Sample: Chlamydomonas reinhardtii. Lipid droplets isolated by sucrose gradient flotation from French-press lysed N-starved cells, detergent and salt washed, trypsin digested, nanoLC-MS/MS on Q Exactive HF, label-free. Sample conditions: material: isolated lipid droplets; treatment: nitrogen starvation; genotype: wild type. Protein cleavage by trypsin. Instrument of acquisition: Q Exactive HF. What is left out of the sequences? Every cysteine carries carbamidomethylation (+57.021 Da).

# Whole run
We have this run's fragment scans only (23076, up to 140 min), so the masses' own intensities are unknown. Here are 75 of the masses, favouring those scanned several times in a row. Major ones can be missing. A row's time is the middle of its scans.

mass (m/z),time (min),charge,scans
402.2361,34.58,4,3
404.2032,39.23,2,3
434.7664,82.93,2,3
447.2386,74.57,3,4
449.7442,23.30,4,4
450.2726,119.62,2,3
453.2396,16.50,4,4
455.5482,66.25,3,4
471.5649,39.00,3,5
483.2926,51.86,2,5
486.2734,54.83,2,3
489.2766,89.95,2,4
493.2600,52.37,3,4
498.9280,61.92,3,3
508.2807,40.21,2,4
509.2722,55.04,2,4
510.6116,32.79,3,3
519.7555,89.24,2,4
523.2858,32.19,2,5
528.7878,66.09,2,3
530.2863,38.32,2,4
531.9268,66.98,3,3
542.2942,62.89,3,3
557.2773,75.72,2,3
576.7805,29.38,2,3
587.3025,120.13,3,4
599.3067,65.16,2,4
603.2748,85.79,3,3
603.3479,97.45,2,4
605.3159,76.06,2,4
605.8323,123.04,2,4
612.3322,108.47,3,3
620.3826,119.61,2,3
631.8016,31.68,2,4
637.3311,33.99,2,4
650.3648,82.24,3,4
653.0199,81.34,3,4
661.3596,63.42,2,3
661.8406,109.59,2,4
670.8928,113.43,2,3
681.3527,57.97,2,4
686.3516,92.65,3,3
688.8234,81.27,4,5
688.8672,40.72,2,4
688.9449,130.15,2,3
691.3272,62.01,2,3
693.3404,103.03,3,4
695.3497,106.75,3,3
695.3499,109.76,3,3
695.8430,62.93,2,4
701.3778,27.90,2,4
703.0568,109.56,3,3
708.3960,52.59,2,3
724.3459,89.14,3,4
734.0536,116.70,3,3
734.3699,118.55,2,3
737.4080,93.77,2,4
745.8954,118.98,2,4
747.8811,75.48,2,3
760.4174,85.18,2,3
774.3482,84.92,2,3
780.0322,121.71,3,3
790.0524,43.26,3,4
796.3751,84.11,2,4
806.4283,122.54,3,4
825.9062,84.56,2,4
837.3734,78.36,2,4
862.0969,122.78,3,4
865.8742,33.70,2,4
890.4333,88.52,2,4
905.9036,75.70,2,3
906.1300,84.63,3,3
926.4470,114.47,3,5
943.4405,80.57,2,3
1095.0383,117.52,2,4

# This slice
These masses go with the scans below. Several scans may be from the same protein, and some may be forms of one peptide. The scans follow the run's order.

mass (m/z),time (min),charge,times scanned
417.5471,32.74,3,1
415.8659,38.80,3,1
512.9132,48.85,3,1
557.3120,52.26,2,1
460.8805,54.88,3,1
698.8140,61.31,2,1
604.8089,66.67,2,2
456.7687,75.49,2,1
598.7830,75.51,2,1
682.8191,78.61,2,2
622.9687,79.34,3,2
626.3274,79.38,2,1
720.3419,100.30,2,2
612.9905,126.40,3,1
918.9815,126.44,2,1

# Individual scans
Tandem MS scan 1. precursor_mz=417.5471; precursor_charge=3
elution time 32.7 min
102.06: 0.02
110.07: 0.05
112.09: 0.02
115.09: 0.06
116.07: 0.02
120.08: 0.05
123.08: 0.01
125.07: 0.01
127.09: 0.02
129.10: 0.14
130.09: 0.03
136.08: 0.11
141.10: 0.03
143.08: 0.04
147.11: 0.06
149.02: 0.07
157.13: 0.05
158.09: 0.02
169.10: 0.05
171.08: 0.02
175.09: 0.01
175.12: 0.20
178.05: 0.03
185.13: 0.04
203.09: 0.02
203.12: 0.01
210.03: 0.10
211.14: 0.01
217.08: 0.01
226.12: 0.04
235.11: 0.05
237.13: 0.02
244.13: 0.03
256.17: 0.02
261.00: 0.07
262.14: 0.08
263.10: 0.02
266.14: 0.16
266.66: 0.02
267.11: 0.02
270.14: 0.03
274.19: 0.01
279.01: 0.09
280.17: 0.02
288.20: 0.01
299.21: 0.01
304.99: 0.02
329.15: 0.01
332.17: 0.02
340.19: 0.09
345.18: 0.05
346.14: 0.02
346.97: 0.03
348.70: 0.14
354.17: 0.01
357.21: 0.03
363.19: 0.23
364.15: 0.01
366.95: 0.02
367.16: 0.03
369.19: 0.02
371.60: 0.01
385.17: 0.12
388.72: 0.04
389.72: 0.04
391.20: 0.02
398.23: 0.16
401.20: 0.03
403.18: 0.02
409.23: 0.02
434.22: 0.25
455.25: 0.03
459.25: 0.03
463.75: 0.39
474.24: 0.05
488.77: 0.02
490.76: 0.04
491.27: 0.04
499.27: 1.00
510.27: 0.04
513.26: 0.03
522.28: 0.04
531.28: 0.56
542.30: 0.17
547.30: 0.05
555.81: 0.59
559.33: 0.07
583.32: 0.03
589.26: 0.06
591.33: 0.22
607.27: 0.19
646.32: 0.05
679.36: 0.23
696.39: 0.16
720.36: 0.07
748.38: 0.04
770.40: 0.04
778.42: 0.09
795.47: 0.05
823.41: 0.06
Fragment assignments: y1 +K = 147.11, y2 +D = 262.14, y3 +T = 363.19, y4 +A = 434.22, y5 +P = 531.28, y5^2+ = 266.14, b3 +IKD = 357.21, b6 +FTD = 720.36, y1-H2O = 129.10, y1-NH3 = 130.09, y2-H2O = 244.13, y3-H2O = 345.18, b3-NH3 = 340.19, int. TDPA = 385.17, int. KDF = 391.20, F immonium = 120.08
Top hit: IKDFTDPATDK 99%

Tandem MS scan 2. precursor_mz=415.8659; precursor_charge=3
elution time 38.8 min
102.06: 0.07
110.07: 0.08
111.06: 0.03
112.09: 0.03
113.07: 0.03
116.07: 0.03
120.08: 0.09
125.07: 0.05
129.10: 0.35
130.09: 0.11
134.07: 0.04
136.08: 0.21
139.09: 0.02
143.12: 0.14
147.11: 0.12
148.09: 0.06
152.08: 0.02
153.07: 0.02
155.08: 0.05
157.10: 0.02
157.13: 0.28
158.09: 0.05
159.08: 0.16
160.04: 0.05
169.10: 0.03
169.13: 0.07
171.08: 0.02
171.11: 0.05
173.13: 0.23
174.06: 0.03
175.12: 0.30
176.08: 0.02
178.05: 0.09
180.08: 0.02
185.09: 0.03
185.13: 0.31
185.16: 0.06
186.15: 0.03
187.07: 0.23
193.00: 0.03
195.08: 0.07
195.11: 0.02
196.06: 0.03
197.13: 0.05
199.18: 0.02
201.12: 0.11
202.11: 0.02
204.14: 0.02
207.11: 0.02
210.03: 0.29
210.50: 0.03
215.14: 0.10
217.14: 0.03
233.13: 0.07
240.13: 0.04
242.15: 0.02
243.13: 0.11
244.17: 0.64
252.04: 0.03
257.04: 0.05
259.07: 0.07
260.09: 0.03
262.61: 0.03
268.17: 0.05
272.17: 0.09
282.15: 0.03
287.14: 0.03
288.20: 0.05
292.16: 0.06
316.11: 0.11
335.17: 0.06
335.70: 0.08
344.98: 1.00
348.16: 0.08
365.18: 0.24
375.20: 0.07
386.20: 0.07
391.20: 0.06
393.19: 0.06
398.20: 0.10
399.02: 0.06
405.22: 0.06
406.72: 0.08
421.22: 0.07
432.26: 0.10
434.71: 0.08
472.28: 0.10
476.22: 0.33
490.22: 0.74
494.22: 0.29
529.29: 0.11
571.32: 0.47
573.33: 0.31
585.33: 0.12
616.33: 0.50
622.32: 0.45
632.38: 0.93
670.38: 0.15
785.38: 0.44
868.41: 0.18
Fragment assignments: no assignments
Top hit: unassigned

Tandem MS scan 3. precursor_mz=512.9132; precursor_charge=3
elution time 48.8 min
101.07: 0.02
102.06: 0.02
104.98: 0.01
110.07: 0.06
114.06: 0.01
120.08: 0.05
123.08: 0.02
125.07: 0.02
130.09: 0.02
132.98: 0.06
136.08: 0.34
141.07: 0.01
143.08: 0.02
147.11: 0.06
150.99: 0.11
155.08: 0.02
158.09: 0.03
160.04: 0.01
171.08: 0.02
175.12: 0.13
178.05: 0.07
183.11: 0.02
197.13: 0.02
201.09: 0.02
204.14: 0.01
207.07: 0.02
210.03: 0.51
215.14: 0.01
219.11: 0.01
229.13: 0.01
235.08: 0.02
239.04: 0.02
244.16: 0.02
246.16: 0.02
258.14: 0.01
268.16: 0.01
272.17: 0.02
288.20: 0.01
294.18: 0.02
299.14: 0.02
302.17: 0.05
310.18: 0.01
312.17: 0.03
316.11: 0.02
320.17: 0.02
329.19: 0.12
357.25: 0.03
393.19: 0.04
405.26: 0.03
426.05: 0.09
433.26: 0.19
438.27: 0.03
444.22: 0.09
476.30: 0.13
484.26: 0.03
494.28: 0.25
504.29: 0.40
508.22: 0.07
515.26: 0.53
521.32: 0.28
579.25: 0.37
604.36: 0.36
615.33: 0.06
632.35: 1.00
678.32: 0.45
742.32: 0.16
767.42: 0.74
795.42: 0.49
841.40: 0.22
Fragment assignments: y1 +R = 175.12, y2 +A = 246.16, y3 +M[Oxidation] = 393.19, y4 +D = 508.22, y5 +A = 579.25, y6 +Y = 742.32, b3 +RYI = 433.26, b4 +A = 504.29, b5 +Q = 632.35, b6 +Y = 795.42, b8^2+ +YA = 515.26, y1-NH3 = 158.09, y2-NH3 = 229.13, y3-CH4SO = 329.19, y4-CH4SO = 444.22, y6-CH4SO = 678.32, a3 = 405.26, a4 = 476.30, a5 = 604.36, a6 = 767.42, Q immonium = 101.07, Y immonium = 136.08
Top hit: RYIAQYYADM[Oxidation]AR 99%

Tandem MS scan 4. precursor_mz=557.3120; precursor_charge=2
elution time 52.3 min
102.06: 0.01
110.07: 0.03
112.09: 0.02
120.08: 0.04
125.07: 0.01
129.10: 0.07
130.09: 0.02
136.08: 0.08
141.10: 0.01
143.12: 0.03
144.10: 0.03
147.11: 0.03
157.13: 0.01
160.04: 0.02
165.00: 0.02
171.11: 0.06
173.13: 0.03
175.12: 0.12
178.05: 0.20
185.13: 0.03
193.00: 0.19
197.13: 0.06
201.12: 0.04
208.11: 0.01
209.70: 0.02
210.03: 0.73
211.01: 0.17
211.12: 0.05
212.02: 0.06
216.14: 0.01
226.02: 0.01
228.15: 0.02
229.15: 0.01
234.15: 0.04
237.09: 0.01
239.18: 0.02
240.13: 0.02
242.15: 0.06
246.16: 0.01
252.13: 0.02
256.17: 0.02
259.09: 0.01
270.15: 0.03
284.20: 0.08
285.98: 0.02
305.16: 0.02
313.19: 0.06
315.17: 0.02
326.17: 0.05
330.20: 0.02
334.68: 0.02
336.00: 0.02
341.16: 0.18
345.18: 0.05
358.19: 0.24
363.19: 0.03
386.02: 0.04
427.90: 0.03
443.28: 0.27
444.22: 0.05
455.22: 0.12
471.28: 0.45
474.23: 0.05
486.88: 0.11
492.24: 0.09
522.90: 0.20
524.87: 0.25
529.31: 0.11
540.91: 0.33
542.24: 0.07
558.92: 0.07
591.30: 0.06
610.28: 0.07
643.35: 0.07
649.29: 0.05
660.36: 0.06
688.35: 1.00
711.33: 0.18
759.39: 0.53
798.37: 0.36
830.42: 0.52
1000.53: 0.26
Fragment assignments: y1 +K = 147.11, y2 +S = 234.15, y3 +E = 363.19, y4 +E = 492.24, y5 +V = 591.30, y6 +P = 688.35, y7 +A = 759.39, y8 +A = 830.42, y10 +GL = 1000.53, b2 +LG = 171.11, b3 +L = 284.20, y1-H2O = 129.10, y1-NH3 = 130.09, y2-H2O = 216.14, y3-H2O = 345.18, y4-H2O = 474.23, a2 = 143.12, int. AAP = 240.13, int. GLA = 242.15, int. LAA = 256.17, int. GLAA = 313.19, int. PVE = 326.17, int. PVEE = 455.22, E immonium = 102.06
Top hit: LGLAAPVEESK 99%

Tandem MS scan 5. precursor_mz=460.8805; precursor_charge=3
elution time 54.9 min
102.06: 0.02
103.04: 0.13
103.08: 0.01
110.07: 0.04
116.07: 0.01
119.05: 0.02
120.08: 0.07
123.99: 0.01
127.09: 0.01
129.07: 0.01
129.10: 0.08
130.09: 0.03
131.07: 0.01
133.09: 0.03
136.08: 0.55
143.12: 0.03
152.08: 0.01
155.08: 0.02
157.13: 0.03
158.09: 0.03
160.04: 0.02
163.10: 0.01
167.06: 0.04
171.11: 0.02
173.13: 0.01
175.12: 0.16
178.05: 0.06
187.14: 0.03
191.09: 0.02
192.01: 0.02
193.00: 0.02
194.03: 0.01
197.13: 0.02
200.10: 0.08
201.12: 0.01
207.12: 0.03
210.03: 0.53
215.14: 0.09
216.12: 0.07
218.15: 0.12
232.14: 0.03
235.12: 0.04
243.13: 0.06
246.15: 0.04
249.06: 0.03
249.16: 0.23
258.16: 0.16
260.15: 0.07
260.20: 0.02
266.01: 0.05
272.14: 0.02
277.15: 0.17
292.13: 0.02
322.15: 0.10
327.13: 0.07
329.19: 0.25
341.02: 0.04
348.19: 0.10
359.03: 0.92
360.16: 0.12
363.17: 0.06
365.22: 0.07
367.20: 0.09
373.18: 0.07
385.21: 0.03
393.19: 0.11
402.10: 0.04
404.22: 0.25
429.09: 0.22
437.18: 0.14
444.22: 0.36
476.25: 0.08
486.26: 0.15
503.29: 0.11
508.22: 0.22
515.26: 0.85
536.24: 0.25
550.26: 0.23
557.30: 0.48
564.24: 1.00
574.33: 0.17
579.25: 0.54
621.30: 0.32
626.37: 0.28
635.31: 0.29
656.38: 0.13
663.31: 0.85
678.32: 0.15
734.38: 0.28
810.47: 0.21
Against scan 3, the neutral mass is about 156.10 Da lighter. Shared peaks include that scan's y1, y2, y3, y4 and y5. Moved by the same mass: that scan's b3 to 277.15 (b2 here), b4 to 348.19 (b3 here), b5 to 476.25 (b4 here).
Fragment assignments: y1 +R = 175.12, y2 +A = 246.15, y3 +M[Oxidation] = 393.19, y4 +D = 508.22, y5 +A = 579.25, b2 +YI = 277.15, b3 +A = 348.19, b4 +Q = 476.25, y1-NH3 = 158.09, y3-CH4SO = 329.19, y4-CH4SO = 444.22, y5-CH4SO = 515.26, y6-CH4SO = 678.32, b5-H2O = 621.30, a2 = 249.16, Y immonium = 136.08
Top hit: YIAQYYADM[Oxidation]AR 99%
Further peaks fit a co-eluting peptide: DRYEVVALDM[Oxidation]R [z=3] - b2 = 272.14, y2 = 322.15, y3 = 437.18, y4 = 550.26, b4 = 564.24, b5 = 663.31

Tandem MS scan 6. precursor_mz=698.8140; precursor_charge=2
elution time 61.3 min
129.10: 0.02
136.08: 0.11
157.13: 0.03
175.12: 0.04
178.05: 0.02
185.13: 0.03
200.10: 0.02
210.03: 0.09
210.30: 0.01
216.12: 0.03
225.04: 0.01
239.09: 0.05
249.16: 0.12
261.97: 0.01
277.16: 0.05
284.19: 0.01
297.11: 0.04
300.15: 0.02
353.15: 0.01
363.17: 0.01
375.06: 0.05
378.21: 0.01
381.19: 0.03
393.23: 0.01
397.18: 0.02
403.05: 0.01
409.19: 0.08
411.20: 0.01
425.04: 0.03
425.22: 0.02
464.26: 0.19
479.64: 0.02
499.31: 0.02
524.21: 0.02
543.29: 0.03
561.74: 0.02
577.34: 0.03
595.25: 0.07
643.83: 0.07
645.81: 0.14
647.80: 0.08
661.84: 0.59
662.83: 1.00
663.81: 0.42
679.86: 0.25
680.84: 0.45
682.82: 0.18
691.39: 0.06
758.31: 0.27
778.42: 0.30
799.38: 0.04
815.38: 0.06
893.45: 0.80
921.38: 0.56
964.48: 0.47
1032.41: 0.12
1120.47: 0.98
Relative to scan 5, the neutral mass is about 15.99 Da heavier. Recurring here: that scan's b2 and y1. Moved by the same mass: scan 5's y3 to 409.19, y4 to 524.21, y5 to 595.25.
Fragment assignments: y1 +R = 175.12, y3 +M[Dioxidation]A = 409.19, y4 +D = 524.21, y5 +A = 595.25, y6 +Y = 758.31, y7 +Y = 921.38, y9 +AQ = 1120.47, b2 +YI = 277.16, y8-NH3 = 1032.41, a2 = 249.16, Y immonium = 136.08
Top hit: YIAQYYADM[Dioxidation]AR 90%

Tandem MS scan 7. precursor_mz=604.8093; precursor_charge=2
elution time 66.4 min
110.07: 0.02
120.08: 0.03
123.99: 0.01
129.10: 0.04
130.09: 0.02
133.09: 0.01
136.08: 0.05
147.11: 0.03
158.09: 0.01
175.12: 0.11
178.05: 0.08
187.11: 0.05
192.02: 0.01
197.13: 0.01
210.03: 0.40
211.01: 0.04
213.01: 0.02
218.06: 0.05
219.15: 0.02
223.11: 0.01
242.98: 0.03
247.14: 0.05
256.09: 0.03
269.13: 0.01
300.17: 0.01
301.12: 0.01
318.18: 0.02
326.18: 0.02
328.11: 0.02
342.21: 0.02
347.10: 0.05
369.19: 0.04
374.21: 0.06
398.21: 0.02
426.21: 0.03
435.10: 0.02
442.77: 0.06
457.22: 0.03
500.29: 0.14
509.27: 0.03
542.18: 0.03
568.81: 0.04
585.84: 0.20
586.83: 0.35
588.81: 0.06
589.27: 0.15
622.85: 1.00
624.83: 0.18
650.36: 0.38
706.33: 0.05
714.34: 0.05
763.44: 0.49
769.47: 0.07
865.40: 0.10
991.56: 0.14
Fragment assignments: y1 +R = 175.12, y3 +AQ = 374.21, y5 +YI = 650.36, y6 +L = 763.44, y8 +EV = 991.56, b2 +GC = 218.06, b3 +E = 347.10, y1-NH3 = 158.09, Y immonium = 136.08
Top hit: GCEVLYIAQR 99%

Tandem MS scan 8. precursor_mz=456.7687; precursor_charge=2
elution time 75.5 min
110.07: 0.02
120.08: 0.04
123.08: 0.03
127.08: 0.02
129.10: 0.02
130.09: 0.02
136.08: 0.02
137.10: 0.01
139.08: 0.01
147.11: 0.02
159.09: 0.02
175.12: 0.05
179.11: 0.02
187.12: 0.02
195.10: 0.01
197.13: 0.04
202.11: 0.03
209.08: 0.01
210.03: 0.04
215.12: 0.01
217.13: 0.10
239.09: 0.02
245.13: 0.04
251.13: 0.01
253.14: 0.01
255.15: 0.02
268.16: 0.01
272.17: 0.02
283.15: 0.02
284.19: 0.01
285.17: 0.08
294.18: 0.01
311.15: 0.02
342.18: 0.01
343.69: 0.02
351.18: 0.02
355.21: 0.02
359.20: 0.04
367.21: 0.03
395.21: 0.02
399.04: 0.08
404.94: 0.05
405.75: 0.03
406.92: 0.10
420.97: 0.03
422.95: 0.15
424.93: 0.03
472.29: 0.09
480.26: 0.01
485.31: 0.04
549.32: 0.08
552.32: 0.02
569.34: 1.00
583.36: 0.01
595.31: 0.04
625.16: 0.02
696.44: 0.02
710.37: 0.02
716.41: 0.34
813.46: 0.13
Fragment assignments: y1 +R = 175.12, y2 +P = 272.17, y3 +S = 359.20, y4 +L = 472.29, y5 +P = 569.34, y5^2+ = 285.17, y6 +F = 716.41, y7 +P = 813.46, b2 +VP = 197.13, y2-NH3 = 255.15, y3-NH3 = 342.18, y5-NH3 = 552.32, int. PF-CO = 217.13, int. PF = 245.13, F immonium = 120.08
Top hit: VPFPLSPR 99%

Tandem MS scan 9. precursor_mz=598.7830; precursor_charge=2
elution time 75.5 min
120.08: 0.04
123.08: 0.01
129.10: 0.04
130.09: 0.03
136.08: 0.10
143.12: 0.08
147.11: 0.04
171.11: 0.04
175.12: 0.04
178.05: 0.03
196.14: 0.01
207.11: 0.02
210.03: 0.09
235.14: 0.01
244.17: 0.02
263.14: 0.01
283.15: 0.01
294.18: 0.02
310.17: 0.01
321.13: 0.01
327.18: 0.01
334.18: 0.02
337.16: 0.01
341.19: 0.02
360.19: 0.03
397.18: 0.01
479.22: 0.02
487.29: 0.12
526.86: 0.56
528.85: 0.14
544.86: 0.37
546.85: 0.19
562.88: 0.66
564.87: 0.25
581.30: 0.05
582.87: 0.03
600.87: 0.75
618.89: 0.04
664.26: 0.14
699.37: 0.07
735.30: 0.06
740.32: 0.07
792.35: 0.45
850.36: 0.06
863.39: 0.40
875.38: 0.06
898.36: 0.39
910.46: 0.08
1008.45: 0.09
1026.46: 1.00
Fragment assignments: y1 +K = 147.11, y2 +F = 294.18, y6 = 792.35, y7 +A = 863.39, y8 +Y = 1026.46, b2 +AV = 171.11, b3 +Y = 334.18, b7 = 740.32, y1-H2O = 129.10, y1-NH3 = 130.09, y8-H2O = 1008.45, a2 = 143.12, F immonium = 120.08, Y immonium = 136.08
Top hit: AVYAPSEYFK and a sodium ion in place of a proton (+21.982 Da), position not fixed by the fragments 90%

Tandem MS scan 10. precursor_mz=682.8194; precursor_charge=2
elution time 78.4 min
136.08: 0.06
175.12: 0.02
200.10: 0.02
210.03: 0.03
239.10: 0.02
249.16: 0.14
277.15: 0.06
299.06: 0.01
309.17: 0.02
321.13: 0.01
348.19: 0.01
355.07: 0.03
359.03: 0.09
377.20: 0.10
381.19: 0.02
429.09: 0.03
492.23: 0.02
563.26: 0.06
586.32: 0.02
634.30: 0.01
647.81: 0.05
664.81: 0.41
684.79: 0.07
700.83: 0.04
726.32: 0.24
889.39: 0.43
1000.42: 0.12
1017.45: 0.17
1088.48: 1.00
Compared with scan 5, the neutral mass is about 16.00 Da lighter. Recurring here: scan 5's b2, b3 and y1. Shifted by that mass: that scan's y3 to 377.20, y4 to 492.23, y5 to 563.26.
Fragment assignments: y1 +R = 175.12, y3 +MA = 377.20, y4 +D = 492.23, y5 +A = 563.26, y6 +Y = 726.32, y7 +Y = 889.39, y8 +Q = 1017.45, y9 +A = 1088.48, b2 +YI = 277.15, b3 +A = 348.19, y8-NH3 = 1000.42, a2 = 249.16, int. AQ = 200.10, Y immonium = 136.08
Top hit: YIAQYYADMAR 99%

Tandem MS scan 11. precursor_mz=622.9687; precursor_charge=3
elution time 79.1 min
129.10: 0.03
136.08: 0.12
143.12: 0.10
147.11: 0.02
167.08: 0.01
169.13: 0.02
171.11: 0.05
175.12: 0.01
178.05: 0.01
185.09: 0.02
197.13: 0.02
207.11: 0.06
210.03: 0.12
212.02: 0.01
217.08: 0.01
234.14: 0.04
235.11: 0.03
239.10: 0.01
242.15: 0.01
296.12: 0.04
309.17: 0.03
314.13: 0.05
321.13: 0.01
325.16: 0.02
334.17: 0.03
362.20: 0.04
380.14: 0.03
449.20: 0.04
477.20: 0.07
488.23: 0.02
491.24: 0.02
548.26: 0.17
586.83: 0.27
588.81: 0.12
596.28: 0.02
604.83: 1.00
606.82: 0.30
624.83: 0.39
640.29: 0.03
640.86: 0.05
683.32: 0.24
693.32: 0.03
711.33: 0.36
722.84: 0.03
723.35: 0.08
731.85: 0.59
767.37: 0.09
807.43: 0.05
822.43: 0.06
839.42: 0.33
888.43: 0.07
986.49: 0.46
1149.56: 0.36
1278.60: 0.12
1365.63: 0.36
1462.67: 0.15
Relative to scan 9, this peptide measures about 670.33 Da heavier. The peaks in common include scan 9's b2, b3 and y1. Moved by the same mass: that scan's y6 to 1462.67 (y13 here).
Fragment assignments: y1 +K = 147.11, y2 +S = 234.14, y4 +GA = 362.20, y5 +E = 491.24, y6 +G = 548.26, y7 +Y = 711.33, y8 +K = 839.42, y9 +F = 986.49, y10 +Y = 1149.56, y11 +E = 1278.60, y12 +S = 1365.63, y12^2+ = 683.32, y13 +P = 1462.67, y13^2+ = 731.85, y14^2+ +A = 767.37, b2 +AV = 171.11, b3 +Y = 334.17, y1-H2O = 129.10, y7-H2O = 693.32, y13-H2O^2+ = 722.84, a2 = 143.12, int. PS-H2O = 167.08, int. PS = 185.09, int. YA-CO = 207.11, int. SE = 217.08, int. YA = 235.11, int. PSE-H2O = 296.12, int. PSE = 314.13, int. SEY = 380.14, int. PSEY = 477.20, Y immonium = 136.08
Top hit: AVYAPSEYFKYGEGASK 99%

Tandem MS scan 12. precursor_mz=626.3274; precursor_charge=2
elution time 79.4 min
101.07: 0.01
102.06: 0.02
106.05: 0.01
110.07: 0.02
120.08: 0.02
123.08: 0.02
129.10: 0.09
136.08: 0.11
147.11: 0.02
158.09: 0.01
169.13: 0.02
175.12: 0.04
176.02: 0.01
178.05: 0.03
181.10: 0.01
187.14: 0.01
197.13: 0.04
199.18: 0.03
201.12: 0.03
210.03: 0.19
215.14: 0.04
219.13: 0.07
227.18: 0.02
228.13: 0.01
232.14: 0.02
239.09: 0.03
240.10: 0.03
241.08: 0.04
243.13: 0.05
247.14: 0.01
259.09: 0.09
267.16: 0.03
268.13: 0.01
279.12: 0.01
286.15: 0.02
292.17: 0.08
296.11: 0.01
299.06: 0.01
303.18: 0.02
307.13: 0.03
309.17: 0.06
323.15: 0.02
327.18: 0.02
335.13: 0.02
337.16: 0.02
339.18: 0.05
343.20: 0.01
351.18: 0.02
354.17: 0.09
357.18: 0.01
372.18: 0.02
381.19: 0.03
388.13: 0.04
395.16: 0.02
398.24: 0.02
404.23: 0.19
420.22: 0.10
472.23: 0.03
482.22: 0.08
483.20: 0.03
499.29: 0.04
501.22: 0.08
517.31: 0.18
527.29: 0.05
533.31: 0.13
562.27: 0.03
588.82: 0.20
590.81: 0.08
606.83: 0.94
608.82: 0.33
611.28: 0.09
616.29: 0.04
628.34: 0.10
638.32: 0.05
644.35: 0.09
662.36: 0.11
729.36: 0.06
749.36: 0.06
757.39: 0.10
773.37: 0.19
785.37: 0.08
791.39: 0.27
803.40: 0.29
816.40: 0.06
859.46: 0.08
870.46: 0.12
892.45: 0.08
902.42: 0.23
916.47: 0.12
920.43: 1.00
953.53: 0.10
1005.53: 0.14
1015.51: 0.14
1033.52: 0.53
Fragment assignments: y1 +S = 106.05, y2 +L = 219.13, b2 +YK = 292.17, b3 +Q = 420.22, b4 +L = 533.31, b5 +E = 662.36, b6 +E = 791.39, b7 +E = 920.43, b8 +L = 1033.52, y2-H2O = 201.12, b5-H2O = 644.35, b7-H2O = 902.42, b8-H2O = 1015.51, a7 = 892.45, a8 = 1005.53, int. EEE = 388.13, int. KQLE = 499.29, int. LEEE = 501.22, Q immonium = 101.07, E immonium = 102.06, Y immonium = 136.08
Top hit: YKQLEEELLS 99%
Further peaks fit a co-eluting peptide: SKAEAESLYQSKYEELQITAGR [z=4] - y1 = 175.12, y2 = 232.14, y3 = 303.18, y4 = 404.23, y5 = 517.31, b6 = 616.29

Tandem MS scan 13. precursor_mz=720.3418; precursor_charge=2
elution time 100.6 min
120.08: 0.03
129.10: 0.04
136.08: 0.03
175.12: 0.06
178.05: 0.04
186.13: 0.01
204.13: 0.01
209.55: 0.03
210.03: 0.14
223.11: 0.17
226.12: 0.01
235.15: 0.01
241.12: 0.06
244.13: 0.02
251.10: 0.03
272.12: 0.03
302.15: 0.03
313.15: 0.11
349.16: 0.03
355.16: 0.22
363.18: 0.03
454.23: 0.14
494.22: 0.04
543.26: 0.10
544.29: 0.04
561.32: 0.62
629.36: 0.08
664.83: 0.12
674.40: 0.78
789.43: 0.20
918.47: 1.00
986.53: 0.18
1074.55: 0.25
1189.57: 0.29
Fragment assignments: y1 +R = 175.12, y5 = 561.32, y6 +I = 674.40, y7 +D = 789.43, y8 +E = 918.47, y10 +GV = 1074.55, b2 +SY = 251.10, y5-NH3 = 544.29, a2 = 223.11, int. DGV = 272.12, F immonium = 120.08, Y immonium = 136.08
Top hit: SYDGVEDIPAAFR 99%

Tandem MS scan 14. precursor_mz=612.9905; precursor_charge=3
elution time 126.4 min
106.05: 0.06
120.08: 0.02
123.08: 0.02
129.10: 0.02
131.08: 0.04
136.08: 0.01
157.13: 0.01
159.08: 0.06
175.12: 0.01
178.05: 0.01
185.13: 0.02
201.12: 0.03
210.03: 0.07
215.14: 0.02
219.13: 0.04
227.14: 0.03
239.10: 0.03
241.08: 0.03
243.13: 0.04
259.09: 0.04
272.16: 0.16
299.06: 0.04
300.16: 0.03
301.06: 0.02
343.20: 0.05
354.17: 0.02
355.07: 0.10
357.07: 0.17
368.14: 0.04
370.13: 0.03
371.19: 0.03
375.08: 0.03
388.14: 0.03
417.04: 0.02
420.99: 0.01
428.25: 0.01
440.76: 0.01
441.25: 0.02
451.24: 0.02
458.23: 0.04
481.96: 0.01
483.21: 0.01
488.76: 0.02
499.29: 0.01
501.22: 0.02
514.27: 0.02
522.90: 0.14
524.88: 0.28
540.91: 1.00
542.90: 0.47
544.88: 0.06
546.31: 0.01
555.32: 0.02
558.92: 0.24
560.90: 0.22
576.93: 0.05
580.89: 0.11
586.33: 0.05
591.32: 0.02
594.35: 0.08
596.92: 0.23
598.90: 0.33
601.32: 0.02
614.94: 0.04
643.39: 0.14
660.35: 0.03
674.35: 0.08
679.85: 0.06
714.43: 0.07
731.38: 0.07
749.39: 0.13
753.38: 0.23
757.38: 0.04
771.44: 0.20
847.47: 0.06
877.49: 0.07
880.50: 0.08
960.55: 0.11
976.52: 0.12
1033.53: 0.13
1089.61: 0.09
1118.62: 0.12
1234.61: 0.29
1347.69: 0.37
Relative to scan 12, this peptide measures about 585.31 Da heavier. The peaks in common include that scan's y1 and y2. Shifted by that mass: that scan's b2 to 877.49 (b8 here), b4 to 1118.62 (b10 here).
Fragment assignments: y1 +S = 106.05, y2 +L = 219.13, b2 +SA = 159.08, b3 +L = 272.16, b4 +A = 343.20, b5 +D = 458.23, b6 +K = 586.33, b7 +Y = 749.39, b8 +K = 877.49, b10 +QL = 1118.62, b13^2+ +EEE = 753.38, y2-H2O = 201.12, y10-NH3 = 1234.61, b7-H2O = 731.38, b12-H2O^2+ = 679.85, a2 = 131.08, int. LAD = 300.16, int. EEE-H2O = 370.13, int. QLE = 371.19, int. EEE = 388.14, int. LADK = 428.25, int. LEEE = 501.22, Y immonium = 136.08
Top hit: SALADKYKQLEEELLS 99%

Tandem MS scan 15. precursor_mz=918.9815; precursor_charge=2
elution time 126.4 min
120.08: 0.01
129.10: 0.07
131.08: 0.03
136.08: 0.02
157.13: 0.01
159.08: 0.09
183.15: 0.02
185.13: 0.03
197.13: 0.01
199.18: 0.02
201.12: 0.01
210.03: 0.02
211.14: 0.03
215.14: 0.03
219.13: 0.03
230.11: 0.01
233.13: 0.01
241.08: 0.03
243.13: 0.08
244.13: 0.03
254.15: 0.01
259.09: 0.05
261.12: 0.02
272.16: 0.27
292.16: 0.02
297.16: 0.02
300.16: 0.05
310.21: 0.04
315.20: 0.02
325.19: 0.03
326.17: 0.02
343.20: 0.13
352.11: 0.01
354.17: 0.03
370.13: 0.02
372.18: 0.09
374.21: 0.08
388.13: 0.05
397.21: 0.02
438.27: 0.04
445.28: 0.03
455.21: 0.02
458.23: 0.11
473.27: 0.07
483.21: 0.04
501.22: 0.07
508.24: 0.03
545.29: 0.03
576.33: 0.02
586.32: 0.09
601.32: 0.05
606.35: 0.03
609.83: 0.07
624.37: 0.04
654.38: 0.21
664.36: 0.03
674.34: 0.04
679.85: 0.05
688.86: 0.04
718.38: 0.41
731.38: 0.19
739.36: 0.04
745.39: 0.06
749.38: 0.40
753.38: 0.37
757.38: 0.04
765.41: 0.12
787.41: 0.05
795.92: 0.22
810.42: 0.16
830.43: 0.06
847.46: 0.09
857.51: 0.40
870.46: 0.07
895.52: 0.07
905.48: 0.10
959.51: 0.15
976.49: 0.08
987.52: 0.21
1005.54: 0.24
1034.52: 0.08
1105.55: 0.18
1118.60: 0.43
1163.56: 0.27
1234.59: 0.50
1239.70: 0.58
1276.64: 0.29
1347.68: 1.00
The same neutral mass as scan 14, in a different charge state and at about the same time. Recurring here: scan 14's b2, b3, b4, b5, b6, b7, b13^2+ and y2.
Fragment assignments: y2 +LS = 219.13, b2 +SA = 159.08, b3 +L = 272.16, b4 +A = 343.20, b5 +D = 458.23, b6 +K = 586.32, b7 +Y = 749.38, b9 +KQ = 1005.54, b12^2+ +LEE = 688.86, b13^2+ +E = 753.38, y2-H2O = 201.12, b3-H2O = 254.15, b4-H2O = 325.19, b7-H2O = 731.38, b9-H2O = 987.52, b12-H2O^2+ = 679.85, a2 = 131.08, a4 = 315.20, int. LAD = 300.16, int. LEE-H2O = 354.17, int. EEE-H2O = 370.13, int. LEE = 372.18, int. EEE = 388.13, int. LEEE = 501.22, Y immonium = 136.08
Top hit: SALADKYKQLEEELLS 99%

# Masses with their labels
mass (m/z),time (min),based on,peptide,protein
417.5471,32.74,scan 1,IKDFTDPATDK,Mitochondrial import inner membrane translocase subunit TIM50 (A0A2K3D2X2)
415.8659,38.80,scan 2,no label,-
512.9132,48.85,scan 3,RYIAQYYADM[Oxidation]AR,Uncharacterized protein (A8J7H8)
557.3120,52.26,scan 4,LGLAAPVEESK,ABC transporter domain-containing protein (A0A2K3CXF3)
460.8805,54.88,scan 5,YIAQYYADM[Oxidation]AR,Uncharacterized protein (A8J7H8)
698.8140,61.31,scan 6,YIAQYYADM[Dioxidation]AR,Uncharacterized protein (A8J7H8)
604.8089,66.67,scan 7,GCEVLYIAQR,Uncharacterized protein (A8HP72)
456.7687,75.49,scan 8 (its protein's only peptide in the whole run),VPFPLSPR,ER membrane protein complex subunit 3 (A0A2K3DCV6) (rests on one peptide)
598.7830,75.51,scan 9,AVYAPSEYFK + a sodium ion in place of a proton (+21.982 Da) (site open),Uncharacterized protein (A8J7H8)
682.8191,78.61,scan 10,YIAQYYADMAR,Uncharacterized protein (A8J7H8)
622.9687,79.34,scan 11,AVYAPSEYFKYGEGASK,Uncharacterized protein (A8J7H8)
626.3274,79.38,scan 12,YKQLEEELLS,Uncharacterized protein (A8J7H8)
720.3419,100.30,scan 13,SYDGVEDIPAAFR,Mitochondrial import inner membrane translocase subunit TIM50 (A0A2K3D2X2)
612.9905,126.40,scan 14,SALADKYKQLEEELLS,Uncharacterized protein (A8J7H8)
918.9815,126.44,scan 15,SALADKYKQLEEELLS,Uncharacterized protein (A8J7H8)

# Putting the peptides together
- Scans 1 and 13: 2 peptides of Mitochondrial import inner membrane translocase subunit TIM50 (CHLRE_12g505950v5, A0A2K3D2X2). These scans cover residues 170-180 and 346-358 of its 382 residues.
- Scans 3, 5, 6, 9, 10, 11, 12, 14 and 15: 6 peptides of Uncharacterized protein (CHLRE_03g157700v5, A8J7H8). These scans cover residues 12-28, 59-70 and 81-96 of its 96 residues.